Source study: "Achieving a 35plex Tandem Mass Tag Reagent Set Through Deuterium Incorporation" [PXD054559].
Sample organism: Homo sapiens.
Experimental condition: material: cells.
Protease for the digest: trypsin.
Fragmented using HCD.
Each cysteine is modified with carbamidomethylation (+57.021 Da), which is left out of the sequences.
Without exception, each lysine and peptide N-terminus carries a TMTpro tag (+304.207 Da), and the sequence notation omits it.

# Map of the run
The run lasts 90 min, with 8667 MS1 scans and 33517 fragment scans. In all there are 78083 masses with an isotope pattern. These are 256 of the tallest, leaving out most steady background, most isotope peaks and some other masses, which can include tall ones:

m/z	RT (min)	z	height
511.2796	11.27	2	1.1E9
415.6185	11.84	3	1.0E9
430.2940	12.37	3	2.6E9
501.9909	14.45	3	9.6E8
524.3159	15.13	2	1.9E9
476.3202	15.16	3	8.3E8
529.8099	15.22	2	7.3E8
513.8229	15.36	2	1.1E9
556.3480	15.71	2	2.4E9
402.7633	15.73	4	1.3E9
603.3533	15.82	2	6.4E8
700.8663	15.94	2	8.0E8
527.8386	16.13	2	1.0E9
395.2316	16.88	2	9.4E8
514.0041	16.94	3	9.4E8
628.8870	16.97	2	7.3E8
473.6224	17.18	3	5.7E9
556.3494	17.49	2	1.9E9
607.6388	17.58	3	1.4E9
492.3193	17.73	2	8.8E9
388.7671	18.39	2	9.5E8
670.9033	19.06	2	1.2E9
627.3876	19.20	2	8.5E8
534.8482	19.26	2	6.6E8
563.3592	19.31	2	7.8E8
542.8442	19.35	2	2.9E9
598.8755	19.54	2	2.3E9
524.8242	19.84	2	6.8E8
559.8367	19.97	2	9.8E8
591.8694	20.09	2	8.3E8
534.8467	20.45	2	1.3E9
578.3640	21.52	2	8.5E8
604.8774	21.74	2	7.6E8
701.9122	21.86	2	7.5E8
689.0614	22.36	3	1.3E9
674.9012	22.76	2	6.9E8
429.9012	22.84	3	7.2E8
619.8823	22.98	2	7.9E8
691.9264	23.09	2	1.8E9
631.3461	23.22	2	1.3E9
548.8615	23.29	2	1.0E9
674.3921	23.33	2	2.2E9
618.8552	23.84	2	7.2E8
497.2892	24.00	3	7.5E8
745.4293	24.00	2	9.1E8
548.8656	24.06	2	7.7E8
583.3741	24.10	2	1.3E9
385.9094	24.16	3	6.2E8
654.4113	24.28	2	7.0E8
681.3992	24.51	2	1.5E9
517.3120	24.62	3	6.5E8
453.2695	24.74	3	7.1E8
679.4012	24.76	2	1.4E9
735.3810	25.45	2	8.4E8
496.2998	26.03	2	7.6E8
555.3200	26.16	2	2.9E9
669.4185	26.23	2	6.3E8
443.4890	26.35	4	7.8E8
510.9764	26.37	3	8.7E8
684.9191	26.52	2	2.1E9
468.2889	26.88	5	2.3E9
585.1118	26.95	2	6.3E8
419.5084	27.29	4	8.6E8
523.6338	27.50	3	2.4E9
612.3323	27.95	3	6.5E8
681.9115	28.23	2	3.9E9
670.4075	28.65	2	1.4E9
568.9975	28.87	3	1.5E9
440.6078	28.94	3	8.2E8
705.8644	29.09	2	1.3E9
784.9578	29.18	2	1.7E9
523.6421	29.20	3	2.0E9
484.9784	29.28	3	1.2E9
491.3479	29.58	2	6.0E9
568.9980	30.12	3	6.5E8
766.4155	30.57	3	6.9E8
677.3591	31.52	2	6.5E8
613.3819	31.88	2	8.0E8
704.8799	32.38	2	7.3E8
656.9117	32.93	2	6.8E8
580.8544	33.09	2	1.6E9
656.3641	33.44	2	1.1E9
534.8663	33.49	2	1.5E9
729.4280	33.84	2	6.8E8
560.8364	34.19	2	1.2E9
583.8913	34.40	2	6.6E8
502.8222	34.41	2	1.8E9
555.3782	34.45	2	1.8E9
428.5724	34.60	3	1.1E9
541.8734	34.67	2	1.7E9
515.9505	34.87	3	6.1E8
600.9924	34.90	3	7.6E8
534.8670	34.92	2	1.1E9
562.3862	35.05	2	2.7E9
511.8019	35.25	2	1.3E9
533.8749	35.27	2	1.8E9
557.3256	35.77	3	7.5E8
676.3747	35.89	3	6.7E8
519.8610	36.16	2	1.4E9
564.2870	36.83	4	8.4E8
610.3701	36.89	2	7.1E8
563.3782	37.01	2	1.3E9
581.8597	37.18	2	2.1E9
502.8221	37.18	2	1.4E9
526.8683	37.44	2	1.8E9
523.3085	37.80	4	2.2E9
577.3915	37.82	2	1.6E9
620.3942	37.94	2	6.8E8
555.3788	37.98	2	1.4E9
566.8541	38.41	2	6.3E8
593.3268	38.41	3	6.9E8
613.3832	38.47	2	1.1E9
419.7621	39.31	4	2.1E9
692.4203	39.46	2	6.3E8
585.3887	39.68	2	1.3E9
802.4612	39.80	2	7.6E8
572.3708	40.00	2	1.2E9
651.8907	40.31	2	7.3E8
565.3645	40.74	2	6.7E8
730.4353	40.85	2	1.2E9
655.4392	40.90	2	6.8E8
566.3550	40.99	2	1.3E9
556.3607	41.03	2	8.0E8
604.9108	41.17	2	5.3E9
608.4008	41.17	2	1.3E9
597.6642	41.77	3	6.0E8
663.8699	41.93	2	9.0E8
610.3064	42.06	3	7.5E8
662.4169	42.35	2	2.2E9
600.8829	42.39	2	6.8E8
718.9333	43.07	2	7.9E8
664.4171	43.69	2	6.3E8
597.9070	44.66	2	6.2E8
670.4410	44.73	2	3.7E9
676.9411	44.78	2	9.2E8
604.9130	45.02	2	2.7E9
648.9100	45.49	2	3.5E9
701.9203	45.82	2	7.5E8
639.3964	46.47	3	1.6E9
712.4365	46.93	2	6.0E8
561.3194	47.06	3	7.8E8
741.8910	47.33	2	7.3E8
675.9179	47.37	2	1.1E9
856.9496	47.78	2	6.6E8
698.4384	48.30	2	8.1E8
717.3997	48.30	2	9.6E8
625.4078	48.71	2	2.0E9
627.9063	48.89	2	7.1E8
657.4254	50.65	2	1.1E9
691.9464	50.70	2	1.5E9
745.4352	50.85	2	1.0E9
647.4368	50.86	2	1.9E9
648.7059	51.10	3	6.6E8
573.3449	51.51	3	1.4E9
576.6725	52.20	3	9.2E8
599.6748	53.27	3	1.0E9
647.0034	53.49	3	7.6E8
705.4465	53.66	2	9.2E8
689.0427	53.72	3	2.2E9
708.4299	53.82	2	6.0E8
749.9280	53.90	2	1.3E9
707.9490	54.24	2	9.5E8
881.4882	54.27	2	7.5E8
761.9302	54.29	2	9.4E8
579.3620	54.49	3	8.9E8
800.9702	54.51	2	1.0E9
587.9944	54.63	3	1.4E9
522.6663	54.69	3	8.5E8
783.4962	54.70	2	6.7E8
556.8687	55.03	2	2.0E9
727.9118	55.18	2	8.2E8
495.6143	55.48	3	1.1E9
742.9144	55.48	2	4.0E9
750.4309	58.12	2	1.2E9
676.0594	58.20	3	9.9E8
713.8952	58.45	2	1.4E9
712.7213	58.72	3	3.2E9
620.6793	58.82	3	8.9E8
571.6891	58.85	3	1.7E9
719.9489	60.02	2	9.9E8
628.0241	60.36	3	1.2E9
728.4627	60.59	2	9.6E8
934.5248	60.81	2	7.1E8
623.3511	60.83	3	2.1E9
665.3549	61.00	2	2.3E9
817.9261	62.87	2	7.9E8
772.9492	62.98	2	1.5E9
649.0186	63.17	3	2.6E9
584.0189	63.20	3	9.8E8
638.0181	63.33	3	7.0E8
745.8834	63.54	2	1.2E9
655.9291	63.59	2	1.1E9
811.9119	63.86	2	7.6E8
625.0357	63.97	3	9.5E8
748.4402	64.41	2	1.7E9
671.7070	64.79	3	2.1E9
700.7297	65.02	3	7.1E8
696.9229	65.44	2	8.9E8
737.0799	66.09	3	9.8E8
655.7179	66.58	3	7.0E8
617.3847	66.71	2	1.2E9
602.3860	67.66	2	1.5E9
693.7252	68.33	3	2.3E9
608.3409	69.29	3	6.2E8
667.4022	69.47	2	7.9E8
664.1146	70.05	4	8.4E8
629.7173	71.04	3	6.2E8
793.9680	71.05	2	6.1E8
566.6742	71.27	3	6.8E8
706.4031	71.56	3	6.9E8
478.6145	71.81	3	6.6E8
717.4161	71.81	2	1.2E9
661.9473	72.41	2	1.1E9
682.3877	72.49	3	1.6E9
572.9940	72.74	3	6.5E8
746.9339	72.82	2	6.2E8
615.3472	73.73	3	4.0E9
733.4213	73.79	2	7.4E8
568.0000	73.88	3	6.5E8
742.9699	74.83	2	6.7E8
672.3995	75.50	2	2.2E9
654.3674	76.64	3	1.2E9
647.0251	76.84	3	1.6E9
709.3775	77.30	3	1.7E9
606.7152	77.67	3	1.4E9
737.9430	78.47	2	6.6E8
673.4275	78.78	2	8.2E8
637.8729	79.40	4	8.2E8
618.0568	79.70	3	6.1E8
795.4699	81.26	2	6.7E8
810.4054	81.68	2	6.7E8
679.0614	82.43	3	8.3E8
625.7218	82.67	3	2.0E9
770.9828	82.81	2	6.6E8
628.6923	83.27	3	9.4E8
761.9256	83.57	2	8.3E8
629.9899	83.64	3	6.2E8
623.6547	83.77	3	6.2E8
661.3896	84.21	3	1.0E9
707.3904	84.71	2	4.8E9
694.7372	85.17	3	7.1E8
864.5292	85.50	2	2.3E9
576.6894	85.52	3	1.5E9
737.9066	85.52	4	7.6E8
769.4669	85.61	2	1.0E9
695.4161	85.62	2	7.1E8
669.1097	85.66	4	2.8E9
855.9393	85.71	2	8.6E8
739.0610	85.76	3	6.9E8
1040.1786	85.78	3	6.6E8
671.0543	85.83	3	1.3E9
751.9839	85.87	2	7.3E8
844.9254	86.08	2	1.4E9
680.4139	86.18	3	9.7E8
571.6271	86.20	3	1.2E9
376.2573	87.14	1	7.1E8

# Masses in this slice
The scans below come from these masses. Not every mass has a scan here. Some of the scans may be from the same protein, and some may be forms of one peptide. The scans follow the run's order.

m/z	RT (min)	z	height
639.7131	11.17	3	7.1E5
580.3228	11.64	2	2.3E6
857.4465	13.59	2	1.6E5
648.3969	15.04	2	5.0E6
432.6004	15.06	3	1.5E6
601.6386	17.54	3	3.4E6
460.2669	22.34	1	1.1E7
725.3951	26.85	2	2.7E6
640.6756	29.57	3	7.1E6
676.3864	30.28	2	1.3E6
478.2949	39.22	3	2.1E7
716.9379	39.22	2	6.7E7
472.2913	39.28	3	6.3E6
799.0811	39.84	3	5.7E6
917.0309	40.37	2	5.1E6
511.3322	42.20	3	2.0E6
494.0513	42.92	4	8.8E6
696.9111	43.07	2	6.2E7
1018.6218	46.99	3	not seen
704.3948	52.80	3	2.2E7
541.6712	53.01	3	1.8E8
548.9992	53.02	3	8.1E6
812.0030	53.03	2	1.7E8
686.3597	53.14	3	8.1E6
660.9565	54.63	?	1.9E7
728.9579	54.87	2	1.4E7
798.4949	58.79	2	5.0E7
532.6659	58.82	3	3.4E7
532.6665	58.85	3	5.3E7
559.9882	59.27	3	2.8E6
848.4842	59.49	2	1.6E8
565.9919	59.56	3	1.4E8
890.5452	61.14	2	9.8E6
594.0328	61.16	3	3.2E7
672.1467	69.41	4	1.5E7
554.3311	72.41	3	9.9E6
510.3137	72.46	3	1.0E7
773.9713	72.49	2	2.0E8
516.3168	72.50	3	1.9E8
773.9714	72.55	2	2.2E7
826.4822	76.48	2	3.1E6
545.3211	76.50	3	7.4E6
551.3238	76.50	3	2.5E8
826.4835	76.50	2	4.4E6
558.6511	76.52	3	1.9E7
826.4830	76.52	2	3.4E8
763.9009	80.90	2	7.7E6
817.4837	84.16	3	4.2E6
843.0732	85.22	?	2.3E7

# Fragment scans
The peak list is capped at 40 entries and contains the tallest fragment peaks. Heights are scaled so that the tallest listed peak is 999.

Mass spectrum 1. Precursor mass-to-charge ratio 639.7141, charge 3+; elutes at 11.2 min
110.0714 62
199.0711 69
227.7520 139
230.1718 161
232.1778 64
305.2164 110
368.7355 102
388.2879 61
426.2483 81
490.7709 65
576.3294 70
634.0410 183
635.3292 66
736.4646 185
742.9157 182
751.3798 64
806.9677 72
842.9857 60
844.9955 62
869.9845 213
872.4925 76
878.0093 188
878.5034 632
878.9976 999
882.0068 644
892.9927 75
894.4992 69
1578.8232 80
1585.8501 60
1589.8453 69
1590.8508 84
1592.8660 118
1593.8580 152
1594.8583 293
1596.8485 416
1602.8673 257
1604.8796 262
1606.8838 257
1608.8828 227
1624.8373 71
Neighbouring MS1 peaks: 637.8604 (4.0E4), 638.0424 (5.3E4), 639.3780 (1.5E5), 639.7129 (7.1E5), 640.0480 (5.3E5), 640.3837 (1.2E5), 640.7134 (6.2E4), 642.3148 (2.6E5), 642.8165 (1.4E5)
Fragment matches:
736.4646,y3
368.7355,y3^2
426.2483,y4^2
490.7709,y5^2
634.0410,precursor-17^3
305.2164,tag ion
Best hit: AKEEDREK
P(correct): 90%

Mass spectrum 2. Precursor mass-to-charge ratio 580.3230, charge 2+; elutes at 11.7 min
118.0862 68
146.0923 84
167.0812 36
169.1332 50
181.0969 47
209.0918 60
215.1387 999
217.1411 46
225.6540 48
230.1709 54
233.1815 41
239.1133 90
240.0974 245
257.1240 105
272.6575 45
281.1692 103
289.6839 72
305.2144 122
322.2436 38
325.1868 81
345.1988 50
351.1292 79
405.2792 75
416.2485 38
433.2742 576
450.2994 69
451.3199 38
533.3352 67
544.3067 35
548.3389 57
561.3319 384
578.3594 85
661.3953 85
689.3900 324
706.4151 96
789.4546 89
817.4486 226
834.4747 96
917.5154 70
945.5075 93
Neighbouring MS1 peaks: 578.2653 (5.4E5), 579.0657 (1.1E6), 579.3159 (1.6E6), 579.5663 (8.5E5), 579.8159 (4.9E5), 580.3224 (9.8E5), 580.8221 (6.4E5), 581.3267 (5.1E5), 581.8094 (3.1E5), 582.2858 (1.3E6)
Fragment matches:
118.0862,y1
215.1387,y2
433.2742,b1
561.3319,b2
689.3900,b3
817.4486,b4
945.5075,b5
325.1868,y3-18
544.3067,b2-17
405.2792,a1
533.3352,a2
661.3953,a3
789.4546,a4
917.5154,a5
257.1240,QQ internal
305.2144,tag ion
Best hit: QQQQQPV
P(correct): 99%

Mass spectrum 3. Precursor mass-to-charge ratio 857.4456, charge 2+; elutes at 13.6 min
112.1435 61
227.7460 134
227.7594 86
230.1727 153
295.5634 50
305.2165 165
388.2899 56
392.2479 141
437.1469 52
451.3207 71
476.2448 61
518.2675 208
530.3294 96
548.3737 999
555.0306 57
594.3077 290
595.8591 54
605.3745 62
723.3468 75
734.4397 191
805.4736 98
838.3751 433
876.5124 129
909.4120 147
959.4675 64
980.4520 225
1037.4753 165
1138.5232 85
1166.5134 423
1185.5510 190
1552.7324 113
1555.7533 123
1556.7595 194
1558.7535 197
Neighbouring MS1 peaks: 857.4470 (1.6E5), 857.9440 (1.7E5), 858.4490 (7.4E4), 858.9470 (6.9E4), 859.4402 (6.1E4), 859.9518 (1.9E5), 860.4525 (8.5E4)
Fragment matches:
451.3207,y1
548.3737,y2
734.4397,y4
805.4736,y5
876.5124,y6
392.2479,b1
594.3077,b3
723.3468,b4
838.3751,b5
909.4120,b6
980.4520,b7
1037.4753,b8
1166.5134,b9
1138.5232,a9
305.2165,tag ion
Best hit: SSDEDAAGEPK
P(correct): 99%

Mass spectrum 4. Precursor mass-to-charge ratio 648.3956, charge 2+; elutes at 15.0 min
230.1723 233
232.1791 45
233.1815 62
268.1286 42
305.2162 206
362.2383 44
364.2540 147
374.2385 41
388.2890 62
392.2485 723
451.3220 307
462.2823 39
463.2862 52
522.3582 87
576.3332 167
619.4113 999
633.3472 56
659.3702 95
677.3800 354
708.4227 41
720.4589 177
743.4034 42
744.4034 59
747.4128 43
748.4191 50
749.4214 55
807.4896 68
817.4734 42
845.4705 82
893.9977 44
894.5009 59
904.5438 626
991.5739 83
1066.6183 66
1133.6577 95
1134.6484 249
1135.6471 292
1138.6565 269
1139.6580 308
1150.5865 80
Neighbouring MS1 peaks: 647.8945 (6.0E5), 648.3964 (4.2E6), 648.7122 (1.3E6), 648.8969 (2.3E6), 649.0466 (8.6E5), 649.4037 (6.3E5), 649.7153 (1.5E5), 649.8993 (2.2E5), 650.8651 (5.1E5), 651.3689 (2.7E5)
Fragment matches:
451.3220,y1
522.3582,y2
619.4113,y3
720.4589,y4
807.4896,y5
904.5438,y6
392.2485,b1
576.3332,b3
677.3800,b4
845.4705,b6
659.3702,b4-18
364.2540,a1
817.4734,a6
305.2162,tag ion
Best hit: SPSTPAK
P(correct): 99%

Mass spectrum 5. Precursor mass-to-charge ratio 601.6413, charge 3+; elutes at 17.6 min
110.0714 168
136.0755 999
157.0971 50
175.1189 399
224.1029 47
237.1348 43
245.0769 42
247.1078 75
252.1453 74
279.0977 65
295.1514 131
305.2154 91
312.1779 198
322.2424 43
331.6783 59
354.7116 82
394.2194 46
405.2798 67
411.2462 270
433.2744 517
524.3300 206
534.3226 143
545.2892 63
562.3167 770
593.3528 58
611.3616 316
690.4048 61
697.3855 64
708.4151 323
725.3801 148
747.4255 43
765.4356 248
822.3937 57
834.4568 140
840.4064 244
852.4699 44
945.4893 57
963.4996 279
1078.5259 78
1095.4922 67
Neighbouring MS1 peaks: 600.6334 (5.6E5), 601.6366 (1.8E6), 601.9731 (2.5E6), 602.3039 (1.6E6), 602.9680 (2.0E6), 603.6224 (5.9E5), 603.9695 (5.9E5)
Fragment matches:
175.1189,y1
312.1779,y2
411.2462,y3
524.3300,y4
611.3616,y5
708.4151,y6
354.7116,y6^2
765.4356,y7
834.4568,y8
963.4996,y9
1078.5259,y10
433.2744,b1
562.3167,b2
725.3801,b3
840.4064,b4
1095.4922,b7
295.1514,y2-17
394.2194,y3-17
593.3528,y5-18
690.4048,y6-18
747.4255,y7-18
945.4893,y9-18
545.2892,b2-17
822.3937,b4-18
405.2798,a1
534.3226,a2
697.3855,a3
224.1029,S(-18.01)GP internal
237.1348,VH internal
245.0769,DE internal
279.0977,YD internal
110.0714,imm H
136.0755,imm Y
305.2154,tag ion
Best hit: QEYDES(-18.01)GPSIVHR
P(correct): 50%
Other candidates: QEYDE(-18.01)SGPSIVHR (confidence 35%)
Positional isomers that this scan does not fully resolve.

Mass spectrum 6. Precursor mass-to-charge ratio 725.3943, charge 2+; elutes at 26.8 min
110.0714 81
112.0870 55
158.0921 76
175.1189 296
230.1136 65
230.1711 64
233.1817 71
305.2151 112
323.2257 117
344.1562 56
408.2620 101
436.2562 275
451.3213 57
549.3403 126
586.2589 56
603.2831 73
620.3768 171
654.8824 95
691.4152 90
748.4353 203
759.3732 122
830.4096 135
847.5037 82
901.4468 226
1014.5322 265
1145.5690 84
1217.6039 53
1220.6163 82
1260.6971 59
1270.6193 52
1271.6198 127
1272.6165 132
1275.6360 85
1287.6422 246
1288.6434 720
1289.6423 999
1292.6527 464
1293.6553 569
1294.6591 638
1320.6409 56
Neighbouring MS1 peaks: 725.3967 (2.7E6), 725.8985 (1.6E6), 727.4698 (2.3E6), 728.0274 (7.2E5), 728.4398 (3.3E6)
Fragment matches:
175.1189,y1
603.2831,y6
759.3732,y8
830.4096,y9
901.4468,y10
1014.5322,y11
436.2562,b1
549.3403,b2
620.3768,b3
691.4152,b4
748.4353,b5
847.5037,b6
158.0921,y1-17
344.1562,y3-17
586.2589,y6-17
408.2620,a1
112.0870,imm R-17
305.2151,tag ion
Best hit: MLAAGVGGQGER
P(correct): 99%

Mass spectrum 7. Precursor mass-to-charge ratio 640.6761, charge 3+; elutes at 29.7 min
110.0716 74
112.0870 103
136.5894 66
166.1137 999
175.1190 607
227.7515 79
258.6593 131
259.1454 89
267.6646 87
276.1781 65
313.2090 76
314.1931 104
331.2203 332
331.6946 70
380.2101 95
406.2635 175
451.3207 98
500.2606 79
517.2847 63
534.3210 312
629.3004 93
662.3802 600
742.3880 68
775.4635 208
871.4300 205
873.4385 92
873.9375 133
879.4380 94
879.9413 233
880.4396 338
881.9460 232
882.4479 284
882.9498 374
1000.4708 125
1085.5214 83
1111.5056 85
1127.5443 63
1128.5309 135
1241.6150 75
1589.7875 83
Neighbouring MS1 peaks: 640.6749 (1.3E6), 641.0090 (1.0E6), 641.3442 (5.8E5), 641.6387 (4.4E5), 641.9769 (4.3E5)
Fragment matches:
175.1190,y1
331.2203,y2
166.1137,y2^2
517.2847,y4
259.1454,y4^2
380.2101,y6^2
406.2635,b1
534.3210,b2
662.3802,b3
775.4635,b4
1589.7875,b11
313.2090,y2-18
314.1931,y2-17
500.2606,y4-17
629.3004,y5-17
742.3880,y6-17
871.4300,y7-17
1000.4708,y8-17
1127.5443,y9-18
1128.5309,y9-17
1241.6150,y10-17
112.0870,imm R-17
Best hit: TQQIQEELEADRR
P(correct): 99%

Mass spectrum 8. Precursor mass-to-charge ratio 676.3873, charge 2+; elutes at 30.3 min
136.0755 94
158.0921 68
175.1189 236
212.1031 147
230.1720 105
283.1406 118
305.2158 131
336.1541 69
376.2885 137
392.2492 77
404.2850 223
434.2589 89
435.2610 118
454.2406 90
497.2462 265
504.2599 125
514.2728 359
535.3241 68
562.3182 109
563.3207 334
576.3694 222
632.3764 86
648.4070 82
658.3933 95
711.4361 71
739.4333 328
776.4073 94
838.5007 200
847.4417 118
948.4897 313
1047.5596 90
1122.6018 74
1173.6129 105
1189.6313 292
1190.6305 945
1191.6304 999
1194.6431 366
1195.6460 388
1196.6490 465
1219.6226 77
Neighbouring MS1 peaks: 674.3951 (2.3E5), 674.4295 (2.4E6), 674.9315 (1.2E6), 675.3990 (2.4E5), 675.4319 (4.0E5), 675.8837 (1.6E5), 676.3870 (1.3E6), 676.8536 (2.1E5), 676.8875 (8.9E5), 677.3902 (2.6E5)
Fragment matches:
175.1189,y1
514.2728,y5
776.4073,y7
847.4417,y8
948.4897,y9
404.2850,b1
576.3694,b3
739.4333,b4
838.5007,b5
158.0921,y1-17
497.2462,y5-17
376.2885,a1
711.4361,a4
283.1406,PNA internal
336.1541,TAY internal
136.0755,imm Y
305.2158,tag ion
Best hit: VTAYVPNAGR
P(correct): 99%

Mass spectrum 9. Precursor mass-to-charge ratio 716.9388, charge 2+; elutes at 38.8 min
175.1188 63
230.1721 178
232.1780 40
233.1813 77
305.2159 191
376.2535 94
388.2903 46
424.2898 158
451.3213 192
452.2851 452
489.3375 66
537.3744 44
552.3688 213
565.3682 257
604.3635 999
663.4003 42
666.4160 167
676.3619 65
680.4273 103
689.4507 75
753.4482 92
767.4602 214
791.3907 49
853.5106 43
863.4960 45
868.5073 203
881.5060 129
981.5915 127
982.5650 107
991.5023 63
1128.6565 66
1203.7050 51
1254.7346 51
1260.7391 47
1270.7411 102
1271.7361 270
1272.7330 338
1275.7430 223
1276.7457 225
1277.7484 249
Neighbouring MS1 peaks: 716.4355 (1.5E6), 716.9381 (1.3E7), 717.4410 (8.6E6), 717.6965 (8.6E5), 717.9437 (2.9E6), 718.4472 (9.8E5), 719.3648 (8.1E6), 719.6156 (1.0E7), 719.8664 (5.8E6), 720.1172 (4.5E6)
Fragment matches:
451.3213,y1
552.3688,y2
680.4273,y3
767.4602,y4
868.5073,y5
981.5915,y6
452.2851,b1
565.3682,b2
666.4160,b3
753.4482,b4
881.5060,b5
663.4003,y3-17
863.4960,b5-18
424.2898,a1
537.3744,a2
853.5106,a5
305.2159,tag ion
Best hit: FLTSQTK
P(correct): 99%

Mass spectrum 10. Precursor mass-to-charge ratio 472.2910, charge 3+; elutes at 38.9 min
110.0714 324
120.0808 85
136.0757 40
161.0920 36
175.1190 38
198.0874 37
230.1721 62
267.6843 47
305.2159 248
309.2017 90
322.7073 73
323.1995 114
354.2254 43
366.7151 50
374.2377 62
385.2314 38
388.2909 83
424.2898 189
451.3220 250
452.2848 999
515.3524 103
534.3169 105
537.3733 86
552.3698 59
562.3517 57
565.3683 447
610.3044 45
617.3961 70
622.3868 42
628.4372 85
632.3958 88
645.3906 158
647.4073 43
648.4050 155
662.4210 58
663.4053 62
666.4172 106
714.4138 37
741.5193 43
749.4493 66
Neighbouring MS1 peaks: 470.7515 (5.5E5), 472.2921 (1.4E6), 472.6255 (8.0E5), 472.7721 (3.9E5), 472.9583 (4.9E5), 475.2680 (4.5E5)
Compared with scan 9, this peptide measures about 18.01 Da lighter. Shared peaks include scan 9's b1, b2, b3, y1 and y2. Moved by the same mass: that scan's y4 to 749.4493.
Fragment matches:
451.3220,y1
552.3698,y2
749.4493,y4
452.2848,b1
565.3683,b2
666.4172,b3
267.6843,y2-18^2
662.4210,y3-18
663.4053,y3-17
366.7151,y4-17^2
648.4050,b3-18
424.2898,a1
537.3733,a2
198.0874,S(-18.01)Q internal
120.0808,imm F
305.2159,tag ion
Best hit: FLTS(-18.01)QTK
P(correct): 60%
Other candidates: FLTSQT(-18.01)K (confidence 20%); something else (confidence 20%)
Positional isomers that this scan does not fully resolve.

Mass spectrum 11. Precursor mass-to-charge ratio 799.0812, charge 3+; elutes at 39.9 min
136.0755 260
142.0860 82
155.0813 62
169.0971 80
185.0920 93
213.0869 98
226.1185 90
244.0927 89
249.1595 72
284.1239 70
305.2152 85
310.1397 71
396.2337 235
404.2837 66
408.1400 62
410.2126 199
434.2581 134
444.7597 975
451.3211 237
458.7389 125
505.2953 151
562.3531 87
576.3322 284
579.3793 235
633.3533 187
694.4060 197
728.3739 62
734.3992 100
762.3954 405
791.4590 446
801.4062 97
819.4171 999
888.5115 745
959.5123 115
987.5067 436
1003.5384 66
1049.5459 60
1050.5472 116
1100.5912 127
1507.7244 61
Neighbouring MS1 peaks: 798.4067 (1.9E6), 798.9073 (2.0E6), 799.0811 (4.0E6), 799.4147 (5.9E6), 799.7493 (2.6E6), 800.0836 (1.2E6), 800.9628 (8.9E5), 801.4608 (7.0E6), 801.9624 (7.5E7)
Fragment matches:
451.3211,y1
579.3793,y2
694.4060,y3
791.4590,y4
396.2337,y4^2
888.5115,y5
444.7597,y5^2
1003.5384,y6
434.2581,b1
505.2953,b2
576.3322,b3
633.3533,b4
762.3954,b5
819.4171,b6
987.5067,b8
1100.5912,b9
1507.7244,b12
562.3531,y2-17
801.4062,b6-18
734.3992,a5
959.5123,a8
155.0813,GP internal
169.0971,PA internal
185.0920,DP-28 internal
213.0869,DP internal
226.1185,GPA internal
244.0927,DQ internal
284.1239,EGP internal
310.1397,DPP internal
408.1400,YED internal
136.0755,imm Y
305.2152,tag ion
Best hit: EAAGEGPALYEDPPDQK
P(correct): 99%

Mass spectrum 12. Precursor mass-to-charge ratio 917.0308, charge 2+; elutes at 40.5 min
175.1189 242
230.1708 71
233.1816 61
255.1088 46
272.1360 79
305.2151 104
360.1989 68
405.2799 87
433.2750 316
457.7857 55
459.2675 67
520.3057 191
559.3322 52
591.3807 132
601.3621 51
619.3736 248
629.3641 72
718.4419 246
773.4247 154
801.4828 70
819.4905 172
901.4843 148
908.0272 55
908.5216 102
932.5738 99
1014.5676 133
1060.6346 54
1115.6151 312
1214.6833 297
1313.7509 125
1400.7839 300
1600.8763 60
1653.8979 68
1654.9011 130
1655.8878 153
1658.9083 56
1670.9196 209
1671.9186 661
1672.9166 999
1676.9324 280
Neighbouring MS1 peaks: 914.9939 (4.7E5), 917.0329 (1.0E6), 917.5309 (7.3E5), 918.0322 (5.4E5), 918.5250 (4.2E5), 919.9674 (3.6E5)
Fragment matches:
175.1189,y1
360.1989,y3
459.2675,y4
773.4247,y8
901.4843,y9
1014.5676,y10
1115.6151,y11
1214.6833,y12
1313.7509,y13
1400.7839,y14
433.2750,b1
520.3057,b2
619.3736,b3
718.4419,b4
819.4905,b5
932.5738,b6
1060.6346,b7
272.1360,y2-17
601.3621,b3-18
801.4828,b5-18
405.2799,a1
591.3807,a3
908.0272,precursor-18^2
908.5216,precursor-17^2
305.2151,tag ion
Best hit: QSVVTLQGSAVVANR
P(correct): 99%

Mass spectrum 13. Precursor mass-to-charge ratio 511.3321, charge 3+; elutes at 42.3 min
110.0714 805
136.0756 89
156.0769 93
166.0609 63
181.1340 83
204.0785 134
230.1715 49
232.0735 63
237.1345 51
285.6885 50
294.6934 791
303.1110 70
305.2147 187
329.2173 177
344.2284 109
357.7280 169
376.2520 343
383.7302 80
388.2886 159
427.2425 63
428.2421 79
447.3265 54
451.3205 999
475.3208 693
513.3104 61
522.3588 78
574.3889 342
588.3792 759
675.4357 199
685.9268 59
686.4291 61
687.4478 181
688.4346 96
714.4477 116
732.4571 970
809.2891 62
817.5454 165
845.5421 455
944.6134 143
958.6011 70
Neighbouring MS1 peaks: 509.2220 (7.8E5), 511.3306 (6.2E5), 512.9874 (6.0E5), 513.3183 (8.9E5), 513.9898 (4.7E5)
Fragment matches:
451.3205,y1
588.3792,y2
294.6934,y2^2
687.4478,y3
344.2284,y3^2
958.6011,y6
376.2520,b1
475.3208,b2
574.3889,b3
675.4357,b4
732.4571,b5
845.5421,b6
944.6134,b7
714.4477,b5-18
447.3265,a2
817.5454,a6
237.1345,VH internal
110.0714,imm H
305.2147,tag ion
Best hit: AVVTGLVHK
P(correct): 99%

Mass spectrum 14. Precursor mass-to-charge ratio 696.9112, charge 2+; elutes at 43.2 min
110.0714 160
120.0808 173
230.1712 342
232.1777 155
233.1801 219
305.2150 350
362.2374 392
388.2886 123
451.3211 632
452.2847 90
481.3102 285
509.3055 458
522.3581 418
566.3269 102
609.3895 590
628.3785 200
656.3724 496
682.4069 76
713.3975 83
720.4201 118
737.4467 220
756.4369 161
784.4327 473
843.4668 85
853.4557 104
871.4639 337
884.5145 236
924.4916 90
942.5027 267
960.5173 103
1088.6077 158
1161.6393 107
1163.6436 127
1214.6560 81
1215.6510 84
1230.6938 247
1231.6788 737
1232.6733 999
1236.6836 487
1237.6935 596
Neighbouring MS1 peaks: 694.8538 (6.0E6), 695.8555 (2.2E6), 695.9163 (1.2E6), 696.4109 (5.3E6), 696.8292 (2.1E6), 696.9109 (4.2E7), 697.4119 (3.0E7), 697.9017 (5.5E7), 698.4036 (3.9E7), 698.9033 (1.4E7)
Fragment matches:
451.3211,y1
522.3581,y2
609.3895,y3
737.4467,y4
884.5145,y5
362.2374,b1
509.3055,b2
656.3724,b3
784.4327,b4
871.4639,b5
942.5027,b6
720.4201,y4-17
853.4557,b5-18
924.4916,b6-18
481.3102,a2
628.3785,a3
756.4369,a4
843.4668,a5
120.0808,imm F
305.2150,tag ion
Best hit: GFFQSAK
P(correct): 99%

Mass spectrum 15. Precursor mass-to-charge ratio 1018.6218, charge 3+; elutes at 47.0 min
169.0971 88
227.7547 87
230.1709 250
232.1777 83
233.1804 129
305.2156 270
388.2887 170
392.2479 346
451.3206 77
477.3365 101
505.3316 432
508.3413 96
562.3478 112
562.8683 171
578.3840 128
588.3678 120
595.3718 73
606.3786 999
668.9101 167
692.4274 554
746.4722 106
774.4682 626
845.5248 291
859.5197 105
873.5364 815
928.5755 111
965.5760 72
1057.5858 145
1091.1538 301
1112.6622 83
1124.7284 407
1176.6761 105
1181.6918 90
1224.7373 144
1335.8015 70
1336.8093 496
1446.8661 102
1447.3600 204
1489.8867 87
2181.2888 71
Fragment matches:
451.3206,y1
508.3413,y2
595.3718,y3
692.4274,y4
1124.7284,y5
562.8683,y5^2
1336.8093,y7
668.9101,y7^2
928.5755,y9^2
2181.2888,y12
1091.1538,y12^2
1224.7373,y15^2
392.2479,b1
505.3316,b2
606.3786,b3
774.4682,b5
873.5364,b6
859.5197,b11^2
588.3678,b3-18
477.3365,a2
578.3840,a3
746.4722,a5
169.0971,PA internal
305.2156,tag ion
Best hit: SLTPAVPVESKPDKPSGK
P(correct): 99%

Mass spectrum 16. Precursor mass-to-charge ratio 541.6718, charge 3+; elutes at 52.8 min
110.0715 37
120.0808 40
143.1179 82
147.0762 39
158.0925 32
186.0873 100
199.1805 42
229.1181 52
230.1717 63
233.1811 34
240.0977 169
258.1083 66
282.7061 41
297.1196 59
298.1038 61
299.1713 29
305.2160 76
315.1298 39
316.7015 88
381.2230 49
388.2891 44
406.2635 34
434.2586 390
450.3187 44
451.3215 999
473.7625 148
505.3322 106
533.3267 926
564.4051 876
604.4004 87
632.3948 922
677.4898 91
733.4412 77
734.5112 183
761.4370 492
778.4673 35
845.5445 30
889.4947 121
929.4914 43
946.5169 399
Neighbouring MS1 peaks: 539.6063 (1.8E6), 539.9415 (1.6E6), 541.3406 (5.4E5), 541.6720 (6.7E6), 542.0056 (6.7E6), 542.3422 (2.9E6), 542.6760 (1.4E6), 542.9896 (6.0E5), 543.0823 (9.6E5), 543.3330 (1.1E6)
Fragment matches:
451.3215,y1
564.4051,y2
282.7061,y2^2
677.4898,y3
734.5112,y4
434.2586,b1
533.3267,b2
632.3948,b3
761.4370,b4
889.4947,b5
946.5169,b6
845.5445,y5-17
929.4914,b6-17
406.2635,a1
505.3322,a2
604.4004,a3
733.4412,a4
158.0925,QG-28 internal
186.0873,QG internal
229.1181,VE internal
240.0977,EQ-18 internal
258.1083,EQ internal
297.1196,EQG-18 internal
299.1713,QGL internal
315.1298,EQG internal
305.2160,tag ion
Best hit: EVVEQGLLK
P(correct): 99%

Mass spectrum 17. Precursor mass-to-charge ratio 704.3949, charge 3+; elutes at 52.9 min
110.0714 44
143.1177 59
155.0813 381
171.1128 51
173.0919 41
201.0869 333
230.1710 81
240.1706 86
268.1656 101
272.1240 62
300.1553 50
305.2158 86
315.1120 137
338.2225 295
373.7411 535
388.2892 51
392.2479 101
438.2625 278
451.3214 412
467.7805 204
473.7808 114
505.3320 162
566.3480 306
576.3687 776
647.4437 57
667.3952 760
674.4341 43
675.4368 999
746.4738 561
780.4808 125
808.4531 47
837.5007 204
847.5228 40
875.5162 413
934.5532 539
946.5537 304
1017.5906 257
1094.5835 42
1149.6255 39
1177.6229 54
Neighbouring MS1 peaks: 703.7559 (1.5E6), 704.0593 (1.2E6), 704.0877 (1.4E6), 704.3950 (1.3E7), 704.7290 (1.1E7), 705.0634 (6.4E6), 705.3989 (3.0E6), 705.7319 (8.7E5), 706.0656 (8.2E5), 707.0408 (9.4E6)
Fragment matches:
451.3214,y1
566.3480,y2
667.3952,y3
780.4808,y4
837.5007,y5
934.5532,y6
467.7805,y6^2
1094.5835,y7
392.2479,b1
505.3320,b2
576.3687,b3
675.4368,b4
746.4738,b5
875.5162,b6
946.5537,b7
1017.5906,b8
1177.6229,b9
647.4437,a4
847.5228,a6
1149.6255,a9
143.1177,AV-28 internal
155.0813,PG internal
171.1128,AV internal
173.0919,AE-28 internal
201.0869,AE internal
268.1656,PGI internal
272.1240,AEA internal
300.1553,VAE internal
315.1120,CPG internal
305.2158,tag ion
Best hit: SIAVAEAACPGITDK
P(correct): 99%

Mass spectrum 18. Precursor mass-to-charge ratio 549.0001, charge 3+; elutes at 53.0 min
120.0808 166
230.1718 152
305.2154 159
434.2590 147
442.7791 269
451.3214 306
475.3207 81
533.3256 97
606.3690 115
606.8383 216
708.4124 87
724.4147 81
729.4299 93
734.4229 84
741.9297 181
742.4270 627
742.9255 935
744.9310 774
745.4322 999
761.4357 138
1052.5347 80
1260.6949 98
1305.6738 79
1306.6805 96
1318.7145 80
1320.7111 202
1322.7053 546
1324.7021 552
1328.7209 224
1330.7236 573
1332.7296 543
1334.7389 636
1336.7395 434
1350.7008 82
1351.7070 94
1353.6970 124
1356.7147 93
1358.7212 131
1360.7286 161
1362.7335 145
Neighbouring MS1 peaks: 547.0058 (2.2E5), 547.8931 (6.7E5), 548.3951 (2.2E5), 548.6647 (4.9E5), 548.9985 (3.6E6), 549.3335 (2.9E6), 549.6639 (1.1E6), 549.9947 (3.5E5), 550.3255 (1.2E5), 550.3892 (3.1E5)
Fragment matches: nothing assigned
Best hit: no peptide assigned

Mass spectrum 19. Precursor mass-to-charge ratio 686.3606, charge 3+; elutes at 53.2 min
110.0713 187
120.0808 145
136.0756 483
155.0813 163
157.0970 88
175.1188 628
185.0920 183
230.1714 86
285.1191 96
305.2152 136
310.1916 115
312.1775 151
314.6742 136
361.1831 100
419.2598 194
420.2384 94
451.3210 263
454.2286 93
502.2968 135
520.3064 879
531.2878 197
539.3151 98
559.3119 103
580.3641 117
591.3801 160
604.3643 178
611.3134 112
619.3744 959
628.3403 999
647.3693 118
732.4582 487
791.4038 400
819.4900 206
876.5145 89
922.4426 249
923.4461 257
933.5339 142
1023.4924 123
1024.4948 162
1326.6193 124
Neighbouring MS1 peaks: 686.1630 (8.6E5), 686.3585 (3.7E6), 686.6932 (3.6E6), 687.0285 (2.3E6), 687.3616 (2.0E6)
Fragment matches:
175.1188,y1
361.1831,y3
531.2878,y5
628.3403,y6
314.6742,y6^2
791.4038,y7
922.4426,y8
1023.4924,y9
419.2598,b1
520.3064,b2
619.3744,b3
732.4582,b4
819.4900,b5
876.5145,b6
933.5339,b7
611.3134,y6-17
502.2968,b2-18
591.3801,a3
155.0813,PG internal
454.2286,PGIAD internal
136.0756,imm Y
305.2152,tag ion
923.4461,y8 13C
Best hit: NTVLSGGTTMYPGIADR
P(correct): 99%

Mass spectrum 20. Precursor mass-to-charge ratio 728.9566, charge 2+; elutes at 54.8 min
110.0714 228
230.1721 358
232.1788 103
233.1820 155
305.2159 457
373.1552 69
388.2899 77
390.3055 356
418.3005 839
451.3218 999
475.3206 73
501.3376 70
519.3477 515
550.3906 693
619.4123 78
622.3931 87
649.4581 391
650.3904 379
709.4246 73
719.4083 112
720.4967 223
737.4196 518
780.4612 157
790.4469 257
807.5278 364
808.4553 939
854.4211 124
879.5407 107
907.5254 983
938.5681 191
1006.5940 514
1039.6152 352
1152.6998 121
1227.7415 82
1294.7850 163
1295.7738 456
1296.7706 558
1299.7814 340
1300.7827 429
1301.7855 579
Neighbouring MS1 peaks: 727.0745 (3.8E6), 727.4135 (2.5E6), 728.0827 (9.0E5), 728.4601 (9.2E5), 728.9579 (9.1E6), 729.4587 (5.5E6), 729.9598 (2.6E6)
Fragment matches:
451.3218,y1
550.3906,y2
649.4581,y3
720.4967,y4
807.5278,y5
938.5681,y6
1039.6152,y7
418.3005,b1
519.3477,b2
650.3904,b3
737.4196,b4
808.4553,b5
907.5254,b6
1006.5940,b7
501.3376,b2-18
719.4083,b4-18
790.4469,b5-18
390.3055,a1
622.3931,a3
709.4246,a4
780.4612,a5
305.2159,tag ion
Best hit: LTMSAVVK
P(correct): 99%

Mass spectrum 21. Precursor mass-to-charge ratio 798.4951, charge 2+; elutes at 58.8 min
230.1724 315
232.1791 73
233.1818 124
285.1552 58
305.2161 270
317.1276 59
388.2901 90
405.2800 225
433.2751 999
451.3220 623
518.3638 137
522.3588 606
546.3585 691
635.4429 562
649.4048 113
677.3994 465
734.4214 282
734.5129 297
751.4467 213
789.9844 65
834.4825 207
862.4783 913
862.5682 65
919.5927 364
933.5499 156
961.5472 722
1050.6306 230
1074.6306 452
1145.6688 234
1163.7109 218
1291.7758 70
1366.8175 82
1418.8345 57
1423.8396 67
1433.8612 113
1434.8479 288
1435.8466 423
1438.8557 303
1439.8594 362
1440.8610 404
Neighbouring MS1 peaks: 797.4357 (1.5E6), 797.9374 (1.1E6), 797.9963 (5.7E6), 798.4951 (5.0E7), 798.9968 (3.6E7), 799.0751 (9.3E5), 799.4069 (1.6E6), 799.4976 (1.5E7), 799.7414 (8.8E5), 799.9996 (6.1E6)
Fragment matches:
451.3220,y1
522.3588,y2
635.4429,y3
734.5129,y4
862.5682,y5
919.5927,y6
1050.6306,y7
1163.7109,y8
433.2751,b1
546.3585,b2
677.3994,b3
734.4214,b4
862.4783,b5
961.5472,b6
1074.6306,b7
1145.6688,b8
405.2800,a1
518.3638,a2
649.4048,a3
834.4825,a5
933.5499,a6
789.9844,precursor-17^2
285.1552,GQV internal
317.1276,MGQ internal
305.2161,tag ion
Best hit: QLMGQVLAK
P(correct): 99%

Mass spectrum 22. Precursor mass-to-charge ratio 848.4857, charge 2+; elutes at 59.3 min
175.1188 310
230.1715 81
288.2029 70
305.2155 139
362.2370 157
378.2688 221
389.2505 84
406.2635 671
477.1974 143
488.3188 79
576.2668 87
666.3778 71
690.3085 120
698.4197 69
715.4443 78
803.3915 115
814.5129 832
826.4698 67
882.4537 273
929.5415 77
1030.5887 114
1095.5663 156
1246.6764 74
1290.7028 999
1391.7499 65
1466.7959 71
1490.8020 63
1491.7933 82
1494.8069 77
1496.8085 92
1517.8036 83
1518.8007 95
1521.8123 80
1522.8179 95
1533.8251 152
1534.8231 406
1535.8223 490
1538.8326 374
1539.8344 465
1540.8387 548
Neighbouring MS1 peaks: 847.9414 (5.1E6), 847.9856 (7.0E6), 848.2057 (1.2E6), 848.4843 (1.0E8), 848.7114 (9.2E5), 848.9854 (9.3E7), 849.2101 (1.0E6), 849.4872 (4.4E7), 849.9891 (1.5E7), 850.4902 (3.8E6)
Fragment matches:
175.1188,y1
288.2029,y2
389.2505,y3
488.3188,y4
715.4443,y6
814.5129,y7
929.5415,y8
1030.5887,y9
1290.7028,y11
406.2635,b1
666.3778,b3
882.4537,b5
1095.5663,b7
698.4197,y6-17
378.2688,a1
477.1974,PYTD internal
576.2668,PYTDV internal
690.3085,PYTDVN internal
305.2155,tag ion
Best hit: TPYTDVNIVTIR
P(correct): 99%

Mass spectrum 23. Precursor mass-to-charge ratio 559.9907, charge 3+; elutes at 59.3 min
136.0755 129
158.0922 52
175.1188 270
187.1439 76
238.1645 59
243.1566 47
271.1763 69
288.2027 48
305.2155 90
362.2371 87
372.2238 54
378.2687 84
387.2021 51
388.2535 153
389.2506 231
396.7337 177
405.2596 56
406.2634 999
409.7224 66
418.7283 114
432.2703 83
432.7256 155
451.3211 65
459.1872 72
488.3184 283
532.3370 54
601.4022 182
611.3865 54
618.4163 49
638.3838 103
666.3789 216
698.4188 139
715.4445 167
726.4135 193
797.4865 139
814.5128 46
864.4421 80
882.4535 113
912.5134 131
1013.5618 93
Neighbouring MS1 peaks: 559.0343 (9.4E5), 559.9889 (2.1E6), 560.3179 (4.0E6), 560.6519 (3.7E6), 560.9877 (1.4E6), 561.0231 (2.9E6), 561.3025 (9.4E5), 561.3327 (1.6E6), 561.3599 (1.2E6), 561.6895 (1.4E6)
Relative to scan 22, the neutral mass is about 18.01 Da lighter. Recurring here: that scan's b1, b3, y1, y2, y3, y4, y6 and y7. Shifted by that mass: scan 22's b5 to 864.4421.
Fragment matches:
175.1188,y1
288.2027,y2
389.2506,y3
488.3184,y4
601.4022,y5
715.4445,y6
814.5128,y7
406.2634,b1
666.3789,b3
864.4421,b5
158.0922,y1-17
271.1763,y2-17
372.2238,y3-17
698.4188,y6-17
797.4865,y7-17
912.5134,y8-17
378.2687,a1
638.3838,a3
459.1872,PYT(-18.01)D internal
136.0755,imm Y
305.2155,tag ion
Best hit: TPYT(-18.01)DVNIVTIR
P(correct): 65%
Other candidates: TPYTD(-18.01)VNIVTIR (confidence 20%)
Positional isomers that this scan does not fully resolve.

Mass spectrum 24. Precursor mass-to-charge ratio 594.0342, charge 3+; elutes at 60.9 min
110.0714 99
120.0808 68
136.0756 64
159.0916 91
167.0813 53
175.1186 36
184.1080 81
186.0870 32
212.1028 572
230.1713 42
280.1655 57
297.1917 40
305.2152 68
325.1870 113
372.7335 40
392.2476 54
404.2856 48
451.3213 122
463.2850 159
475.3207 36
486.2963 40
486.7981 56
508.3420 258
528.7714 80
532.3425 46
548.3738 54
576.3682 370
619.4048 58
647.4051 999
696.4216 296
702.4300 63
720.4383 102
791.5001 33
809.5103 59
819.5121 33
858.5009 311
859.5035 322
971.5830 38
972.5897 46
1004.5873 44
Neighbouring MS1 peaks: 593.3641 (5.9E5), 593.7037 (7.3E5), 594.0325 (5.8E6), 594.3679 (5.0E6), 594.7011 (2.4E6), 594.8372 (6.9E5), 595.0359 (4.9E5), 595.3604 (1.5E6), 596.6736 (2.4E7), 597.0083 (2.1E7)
Fragment matches:
451.3213,y1
508.3420,y2
696.4216,y4
809.5103,y5
392.2476,b1
463.2850,b2
576.3682,b3
647.4051,b4
858.5009,b6
971.5830,b7
791.5001,y5-18
548.3738,a3
184.1080,PN-28 internal
212.1028,PN internal
325.1870,PNL internal
305.2152,tag ion
859.5035,b6 13C
972.5897,b7 13C
Best hit: SALAPNLLTSGK
P(correct): 99%

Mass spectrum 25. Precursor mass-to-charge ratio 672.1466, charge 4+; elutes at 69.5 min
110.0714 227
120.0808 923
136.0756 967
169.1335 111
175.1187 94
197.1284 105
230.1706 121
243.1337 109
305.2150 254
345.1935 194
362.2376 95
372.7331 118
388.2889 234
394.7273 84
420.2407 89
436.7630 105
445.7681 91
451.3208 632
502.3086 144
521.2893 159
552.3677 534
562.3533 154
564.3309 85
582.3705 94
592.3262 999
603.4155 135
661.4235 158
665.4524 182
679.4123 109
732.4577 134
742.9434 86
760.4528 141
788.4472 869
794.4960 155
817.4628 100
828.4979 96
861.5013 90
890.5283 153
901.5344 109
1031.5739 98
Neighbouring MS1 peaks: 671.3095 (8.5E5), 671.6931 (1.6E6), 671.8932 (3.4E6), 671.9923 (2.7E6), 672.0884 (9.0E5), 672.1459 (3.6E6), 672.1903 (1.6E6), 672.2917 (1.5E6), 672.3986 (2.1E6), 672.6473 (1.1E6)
Fragment matches:
451.3208,y1
552.3677,y2
665.4524,y3
794.4960,y4
742.9434,y7^2
420.2407,b1
521.2893,b2
592.3262,b3
788.4472,b5
901.5344,b6
564.3309,a3
760.4528,a5
169.1335,PV-28 internal
197.1284,PV internal
243.1337,LE internal
562.3533,KE internal
603.4155,GLK internal
732.4577,EGLK internal
305.2150,tag ion
Best hit: DTAPVLEGLKEEEITK selected as M+1
P(correct): 99%

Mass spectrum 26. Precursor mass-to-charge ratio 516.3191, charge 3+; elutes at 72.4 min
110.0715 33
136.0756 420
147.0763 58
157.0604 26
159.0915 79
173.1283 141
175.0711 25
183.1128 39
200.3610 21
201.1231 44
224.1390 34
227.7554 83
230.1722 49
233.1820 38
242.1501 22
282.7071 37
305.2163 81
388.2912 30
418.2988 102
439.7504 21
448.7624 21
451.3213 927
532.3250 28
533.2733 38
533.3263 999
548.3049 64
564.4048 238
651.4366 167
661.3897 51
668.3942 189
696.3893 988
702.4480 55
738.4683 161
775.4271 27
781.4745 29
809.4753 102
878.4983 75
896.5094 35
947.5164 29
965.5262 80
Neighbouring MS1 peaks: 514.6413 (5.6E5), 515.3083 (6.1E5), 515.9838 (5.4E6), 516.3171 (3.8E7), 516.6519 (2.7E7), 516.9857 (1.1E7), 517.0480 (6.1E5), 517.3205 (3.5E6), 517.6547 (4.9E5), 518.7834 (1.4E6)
Fragment matches:
451.3213,y1
564.4048,y2
282.7071,y2^2
651.4366,y3
738.4683,y4
418.2988,b1
533.3263,b2
696.3893,b3
809.4753,b4
896.5094,b5
878.4983,b5-18
965.5262,b6-18
668.3942,a3
781.4745,a4
147.0763,SS-28 internal
157.0604,SS-18 internal
173.1283,LS-28 internal
175.0711,SS internal
183.1128,LS-18 internal
201.1231,LS internal
136.0756,imm Y
305.2163,tag ion
Best hit: LDYLSSLK
P(correct): 99%

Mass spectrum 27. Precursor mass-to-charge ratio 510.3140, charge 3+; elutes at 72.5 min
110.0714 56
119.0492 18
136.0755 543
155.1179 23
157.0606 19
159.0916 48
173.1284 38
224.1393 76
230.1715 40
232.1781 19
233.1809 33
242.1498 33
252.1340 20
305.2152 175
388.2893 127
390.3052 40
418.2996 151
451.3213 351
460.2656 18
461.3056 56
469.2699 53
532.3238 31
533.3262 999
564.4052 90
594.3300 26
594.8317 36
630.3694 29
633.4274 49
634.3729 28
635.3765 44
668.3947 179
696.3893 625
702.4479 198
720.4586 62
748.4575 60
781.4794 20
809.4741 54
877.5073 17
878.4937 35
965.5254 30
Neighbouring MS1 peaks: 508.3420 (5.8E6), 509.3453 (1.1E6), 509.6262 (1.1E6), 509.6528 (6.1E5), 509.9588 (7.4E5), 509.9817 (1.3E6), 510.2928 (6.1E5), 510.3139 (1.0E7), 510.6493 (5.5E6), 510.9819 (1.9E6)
Relative to scan 26, the neutral mass is about 18.02 Da lighter. The peaks in common include scan 26's b1, b2, b3, b4, y1 and y2. Moved by the same mass: that scan's y3 to 633.4274, y4 to 720.4586.
Fragment matches:
451.3213,y1
564.4052,y2
633.4274,y3
720.4586,y4
418.2996,b1
533.3262,b2
696.3893,b3
809.4741,b4
965.5254,b6
702.4479,y4-18
878.4937,b5-18
390.3052,a1
668.3947,a3
781.4794,a4
157.0606,SS(-18.01) internal
136.0755,imm Y
305.2152,tag ion
Best hit: LDYLSS(-18.01)LK
P(correct): 80%
Other candidates: LDYLS(-18.01)SLK (confidence 10%)
Positional isomers that this scan does not fully resolve.

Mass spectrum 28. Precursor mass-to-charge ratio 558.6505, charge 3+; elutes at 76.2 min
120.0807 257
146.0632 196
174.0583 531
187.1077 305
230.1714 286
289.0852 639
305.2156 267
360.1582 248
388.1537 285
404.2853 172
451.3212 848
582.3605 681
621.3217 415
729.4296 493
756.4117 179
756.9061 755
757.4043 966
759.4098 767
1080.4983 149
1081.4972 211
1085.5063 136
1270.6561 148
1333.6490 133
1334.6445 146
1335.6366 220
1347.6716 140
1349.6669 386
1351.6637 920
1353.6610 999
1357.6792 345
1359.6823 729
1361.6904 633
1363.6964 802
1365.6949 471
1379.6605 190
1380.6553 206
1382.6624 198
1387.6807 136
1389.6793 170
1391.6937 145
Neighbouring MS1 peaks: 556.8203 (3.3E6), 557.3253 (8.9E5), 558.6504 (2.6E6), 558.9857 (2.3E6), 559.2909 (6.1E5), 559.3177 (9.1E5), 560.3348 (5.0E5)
Fragment matches: nothing assigned
Best hit: not identified

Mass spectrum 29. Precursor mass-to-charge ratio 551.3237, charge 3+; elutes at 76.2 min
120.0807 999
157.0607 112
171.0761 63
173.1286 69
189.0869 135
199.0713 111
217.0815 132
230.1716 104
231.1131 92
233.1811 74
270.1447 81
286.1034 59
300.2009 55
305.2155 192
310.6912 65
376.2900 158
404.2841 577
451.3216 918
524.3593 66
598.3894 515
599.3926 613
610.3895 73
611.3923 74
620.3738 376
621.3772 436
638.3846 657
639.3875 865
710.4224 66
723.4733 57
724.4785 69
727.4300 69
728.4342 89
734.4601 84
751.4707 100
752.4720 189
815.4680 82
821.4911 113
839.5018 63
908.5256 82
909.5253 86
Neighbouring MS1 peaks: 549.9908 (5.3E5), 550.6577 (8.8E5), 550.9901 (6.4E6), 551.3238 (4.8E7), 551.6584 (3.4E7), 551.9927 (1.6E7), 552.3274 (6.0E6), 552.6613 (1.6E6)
Fragment matches:
451.3216,y1
598.3894,y2
727.4300,y3
404.2841,b1
638.3846,b3
751.4707,b4
620.3738,b3-18
376.2900,a1
610.3895,a3
723.4733,a4
189.0869,SE-28 internal
199.0713,SE-18 internal
217.0815,SE internal
120.0807,imm F
305.2155,tag ion
Best hit: VFSLSSEFK
P(correct): 99%

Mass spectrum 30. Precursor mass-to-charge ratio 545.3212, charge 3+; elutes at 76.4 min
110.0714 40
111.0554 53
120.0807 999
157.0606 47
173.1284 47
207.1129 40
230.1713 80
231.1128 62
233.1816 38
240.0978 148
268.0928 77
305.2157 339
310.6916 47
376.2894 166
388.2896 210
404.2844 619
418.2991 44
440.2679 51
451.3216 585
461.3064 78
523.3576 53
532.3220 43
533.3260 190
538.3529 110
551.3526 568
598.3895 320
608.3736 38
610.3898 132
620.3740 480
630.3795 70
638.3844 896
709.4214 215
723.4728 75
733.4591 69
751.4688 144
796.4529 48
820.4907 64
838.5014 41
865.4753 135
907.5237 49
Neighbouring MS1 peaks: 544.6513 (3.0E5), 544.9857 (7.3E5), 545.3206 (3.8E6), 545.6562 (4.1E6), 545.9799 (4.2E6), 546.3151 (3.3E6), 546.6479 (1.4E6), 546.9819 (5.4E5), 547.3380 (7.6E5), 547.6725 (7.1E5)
Fragment matches:
451.3216,y1
598.3895,y2
709.4214,y3
796.4529,y4
404.2844,b1
551.3526,b2
638.3844,b3
751.4688,b4
838.5014,b5
865.4753,y5-18
620.3740,b3-18
733.4591,b4-18
820.4907,b5-18
907.5237,b6-18
376.2894,a1
523.3576,a2
610.3898,a3
723.4728,a4
120.0807,imm F
305.2157,tag ion
Best hit: VFSLSSE(-18.01)FK
P(correct): 50%
Other candidates: VFSLSS(-18.01)EFK (confidence 40%)
Positional isomers that this scan does not fully resolve.

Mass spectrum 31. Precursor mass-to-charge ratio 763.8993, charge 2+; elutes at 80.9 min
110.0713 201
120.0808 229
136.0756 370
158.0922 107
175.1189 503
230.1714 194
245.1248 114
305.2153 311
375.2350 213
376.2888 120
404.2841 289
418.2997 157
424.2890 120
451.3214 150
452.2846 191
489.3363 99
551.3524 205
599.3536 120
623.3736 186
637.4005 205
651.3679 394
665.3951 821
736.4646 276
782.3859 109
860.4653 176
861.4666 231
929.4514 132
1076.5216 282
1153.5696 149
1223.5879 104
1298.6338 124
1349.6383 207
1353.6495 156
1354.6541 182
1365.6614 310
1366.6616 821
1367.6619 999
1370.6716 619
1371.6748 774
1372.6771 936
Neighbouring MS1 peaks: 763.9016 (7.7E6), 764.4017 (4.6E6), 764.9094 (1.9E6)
Fragment matches:
175.1189,y1
375.2350,y3
452.2846,b1
599.3536,b2
860.4653,b5
158.0922,y1-17
245.1248,y2-17
424.2890,a1
120.0808,imm F
136.0756,imm Y
305.2153,tag ion
Best hit: FFFGGYELSR
P(correct): 80%
Other candidates: something else (confidence 20%)

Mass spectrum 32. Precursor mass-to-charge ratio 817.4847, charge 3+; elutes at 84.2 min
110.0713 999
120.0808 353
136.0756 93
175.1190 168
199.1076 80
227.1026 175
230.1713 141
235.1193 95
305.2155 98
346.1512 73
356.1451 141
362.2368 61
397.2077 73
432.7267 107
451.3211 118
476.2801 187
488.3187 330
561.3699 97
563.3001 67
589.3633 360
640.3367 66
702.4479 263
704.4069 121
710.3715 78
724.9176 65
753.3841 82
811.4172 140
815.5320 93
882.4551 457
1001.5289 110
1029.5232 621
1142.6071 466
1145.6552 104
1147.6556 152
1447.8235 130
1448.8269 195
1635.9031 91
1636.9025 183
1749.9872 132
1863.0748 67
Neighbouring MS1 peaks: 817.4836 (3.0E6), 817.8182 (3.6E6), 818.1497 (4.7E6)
Fragment matches:
175.1190,y1
488.3187,y4
1447.8235,y9
1635.9031,y11
362.2368,b1
476.2801,b2
589.3633,b3
702.4479,b4
815.5320,b5
561.3699,a3
305.2155,tag ion
1448.8269,y9 13C
Best hit: GNIIISTPEKWDILSR
P(correct): 99%

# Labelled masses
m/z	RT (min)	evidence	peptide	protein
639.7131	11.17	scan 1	AKEEDREK	CAST
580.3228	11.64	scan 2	QQQQQPV	POLR1G
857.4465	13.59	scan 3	SSDEDAAGEPK	POLR3C
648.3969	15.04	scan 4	SPSTPAK	MYBBP1A
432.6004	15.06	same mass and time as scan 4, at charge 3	SPSTPAK	MYBBP1A
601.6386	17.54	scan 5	QEYDES(-18.01)GPSIVHR (site uncertain)	ACTG1 (or a close relative)
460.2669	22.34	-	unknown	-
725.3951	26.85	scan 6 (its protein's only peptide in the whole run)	MLAAGVGGQGER	SAP18 (rests on one peptide)
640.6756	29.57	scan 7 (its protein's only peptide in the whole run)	TQQIQEELEADRR	TCHP (rests on one peptide)
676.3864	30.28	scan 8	VTAYVPNAGR	APEX1
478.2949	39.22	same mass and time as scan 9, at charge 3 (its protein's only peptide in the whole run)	FLTSQTK	LRRC47 (rests on one peptide)
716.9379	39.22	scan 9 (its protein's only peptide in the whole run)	FLTSQTK	LRRC47 (rests on one peptide)
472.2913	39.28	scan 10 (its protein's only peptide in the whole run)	FLTS(-18.01)QTK (uncertain)	LRRC47, if the peptide is right (rests on one peptide)
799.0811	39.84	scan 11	EAAGEGPALYEDPPDQK	APEX1
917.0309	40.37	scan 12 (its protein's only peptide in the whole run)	QSVVTLQGSAVVANR	SSH3 (rests on one peptide)
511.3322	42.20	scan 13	AVVTGLVHK	ACSF3
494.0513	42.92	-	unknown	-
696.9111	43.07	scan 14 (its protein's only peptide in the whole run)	GFFQSAK	MED20 (rests on one peptide)
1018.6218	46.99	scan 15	SLTPAVPVESKPDKPSGK	CAST
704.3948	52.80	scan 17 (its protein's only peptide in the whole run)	SIAVAEAACPGITDK	STK26 (rests on one peptide)
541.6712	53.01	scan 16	EVVEQGLLK	MYBBP1A
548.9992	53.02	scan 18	unknown	-
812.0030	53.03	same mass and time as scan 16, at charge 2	EVVEQGLLK	MYBBP1A
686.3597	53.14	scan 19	NTVLSGGTTMYPGIADR	ACTG1 (or a close relative)
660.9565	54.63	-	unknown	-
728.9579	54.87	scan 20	LTMSAVVK	POLR3C
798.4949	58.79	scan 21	QLMGQVLAK	MYBBP1A
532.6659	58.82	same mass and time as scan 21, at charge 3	QLMGQVLAK	MYBBP1A
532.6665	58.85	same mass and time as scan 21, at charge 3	QLMGQVLAK	MYBBP1A
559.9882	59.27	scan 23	TPYT(-18.01)DVNIVTIR (site uncertain)	IDH3A
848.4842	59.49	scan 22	TPYTDVNIVTIR	IDH3A
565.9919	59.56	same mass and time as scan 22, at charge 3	TPYTDVNIVTIR	IDH3A
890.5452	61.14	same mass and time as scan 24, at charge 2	SALAPNLLTSGK	POLR1G
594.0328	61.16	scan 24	SALAPNLLTSGK	POLR1G
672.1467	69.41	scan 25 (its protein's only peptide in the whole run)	DTAPVLEGLKEEEITK selected as M+1	LETM1 (rests on one peptide)
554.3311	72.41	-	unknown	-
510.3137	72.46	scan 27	LDYLSS(-18.01)LK (site uncertain)	SLC3A2
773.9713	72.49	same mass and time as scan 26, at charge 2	LDYLSSLK	SLC3A2
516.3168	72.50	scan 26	LDYLSSLK	SLC3A2
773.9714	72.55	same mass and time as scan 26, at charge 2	LDYLSSLK	SLC3A2
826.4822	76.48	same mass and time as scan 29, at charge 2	VFSLSSEFK	SNRNP200
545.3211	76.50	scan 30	VFSLSSE(-18.01)FK (site uncertain)	SNRNP200
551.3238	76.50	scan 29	VFSLSSEFK	SNRNP200
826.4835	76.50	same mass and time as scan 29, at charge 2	VFSLSSEFK	SNRNP200
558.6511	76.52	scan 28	unknown	-
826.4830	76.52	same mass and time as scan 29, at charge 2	VFSLSSEFK	SNRNP200
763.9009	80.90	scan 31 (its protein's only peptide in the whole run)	FFFGGYELSR (uncertain)	SLC25A15 (or a close relative), if the peptide is right (rests on one peptide)
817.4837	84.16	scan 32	GNIIISTPEKWDILSR	SNRNP200
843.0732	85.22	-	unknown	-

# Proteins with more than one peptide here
- Scans 1 and 15: 2 peptides of Calpastatin (CAST, P20810). These scans cover residues 133-150 and 462-469 of its 708 residues.
- Scans 2 and 24: 2 peptides of DNA-directed RNA polymerase I subunit RPA34 (POLR1G, O15446). These scans cover residues 163-174 and 504-510 of its 510 residues.
- Scans 3 and 20: 2 peptides of DNA-directed RNA polymerase III subunit RPC3 (POLR3C, Q9BUI4). These scans cover residues 116-123 and 204-214 of its 534 residues.
- Scans 4, 16 and 21: 3 peptides of Myb-binding protein 1A (MYBBP1A, Q9BQG0). These scans cover residues 287-295, 1054-1062 and 1241-1247 of its 1328 residues.
- Scans 5 and 19: 2 peptides of Actin, cytoplasmic 2 (ACTG1, P63261). These scans cover residues 296-312 and 360-372 of its 375 residues. Each could also come from a close relative.
- Scans 8 and 11: 2 peptides of DNA repair nuclease/redox regulator APEX1 (APEX1, P27695). These scans cover residues 36-52 and 168-177 of its 318 residues.
- Scans 29, 30 and 32: 2 peptides of U5 small nuclear ribonucleoprotein 200 kDa helicase (SNRNP200, O75643). These scans cover residues 1017-1025 and 1422-1437 of its 2136 residues.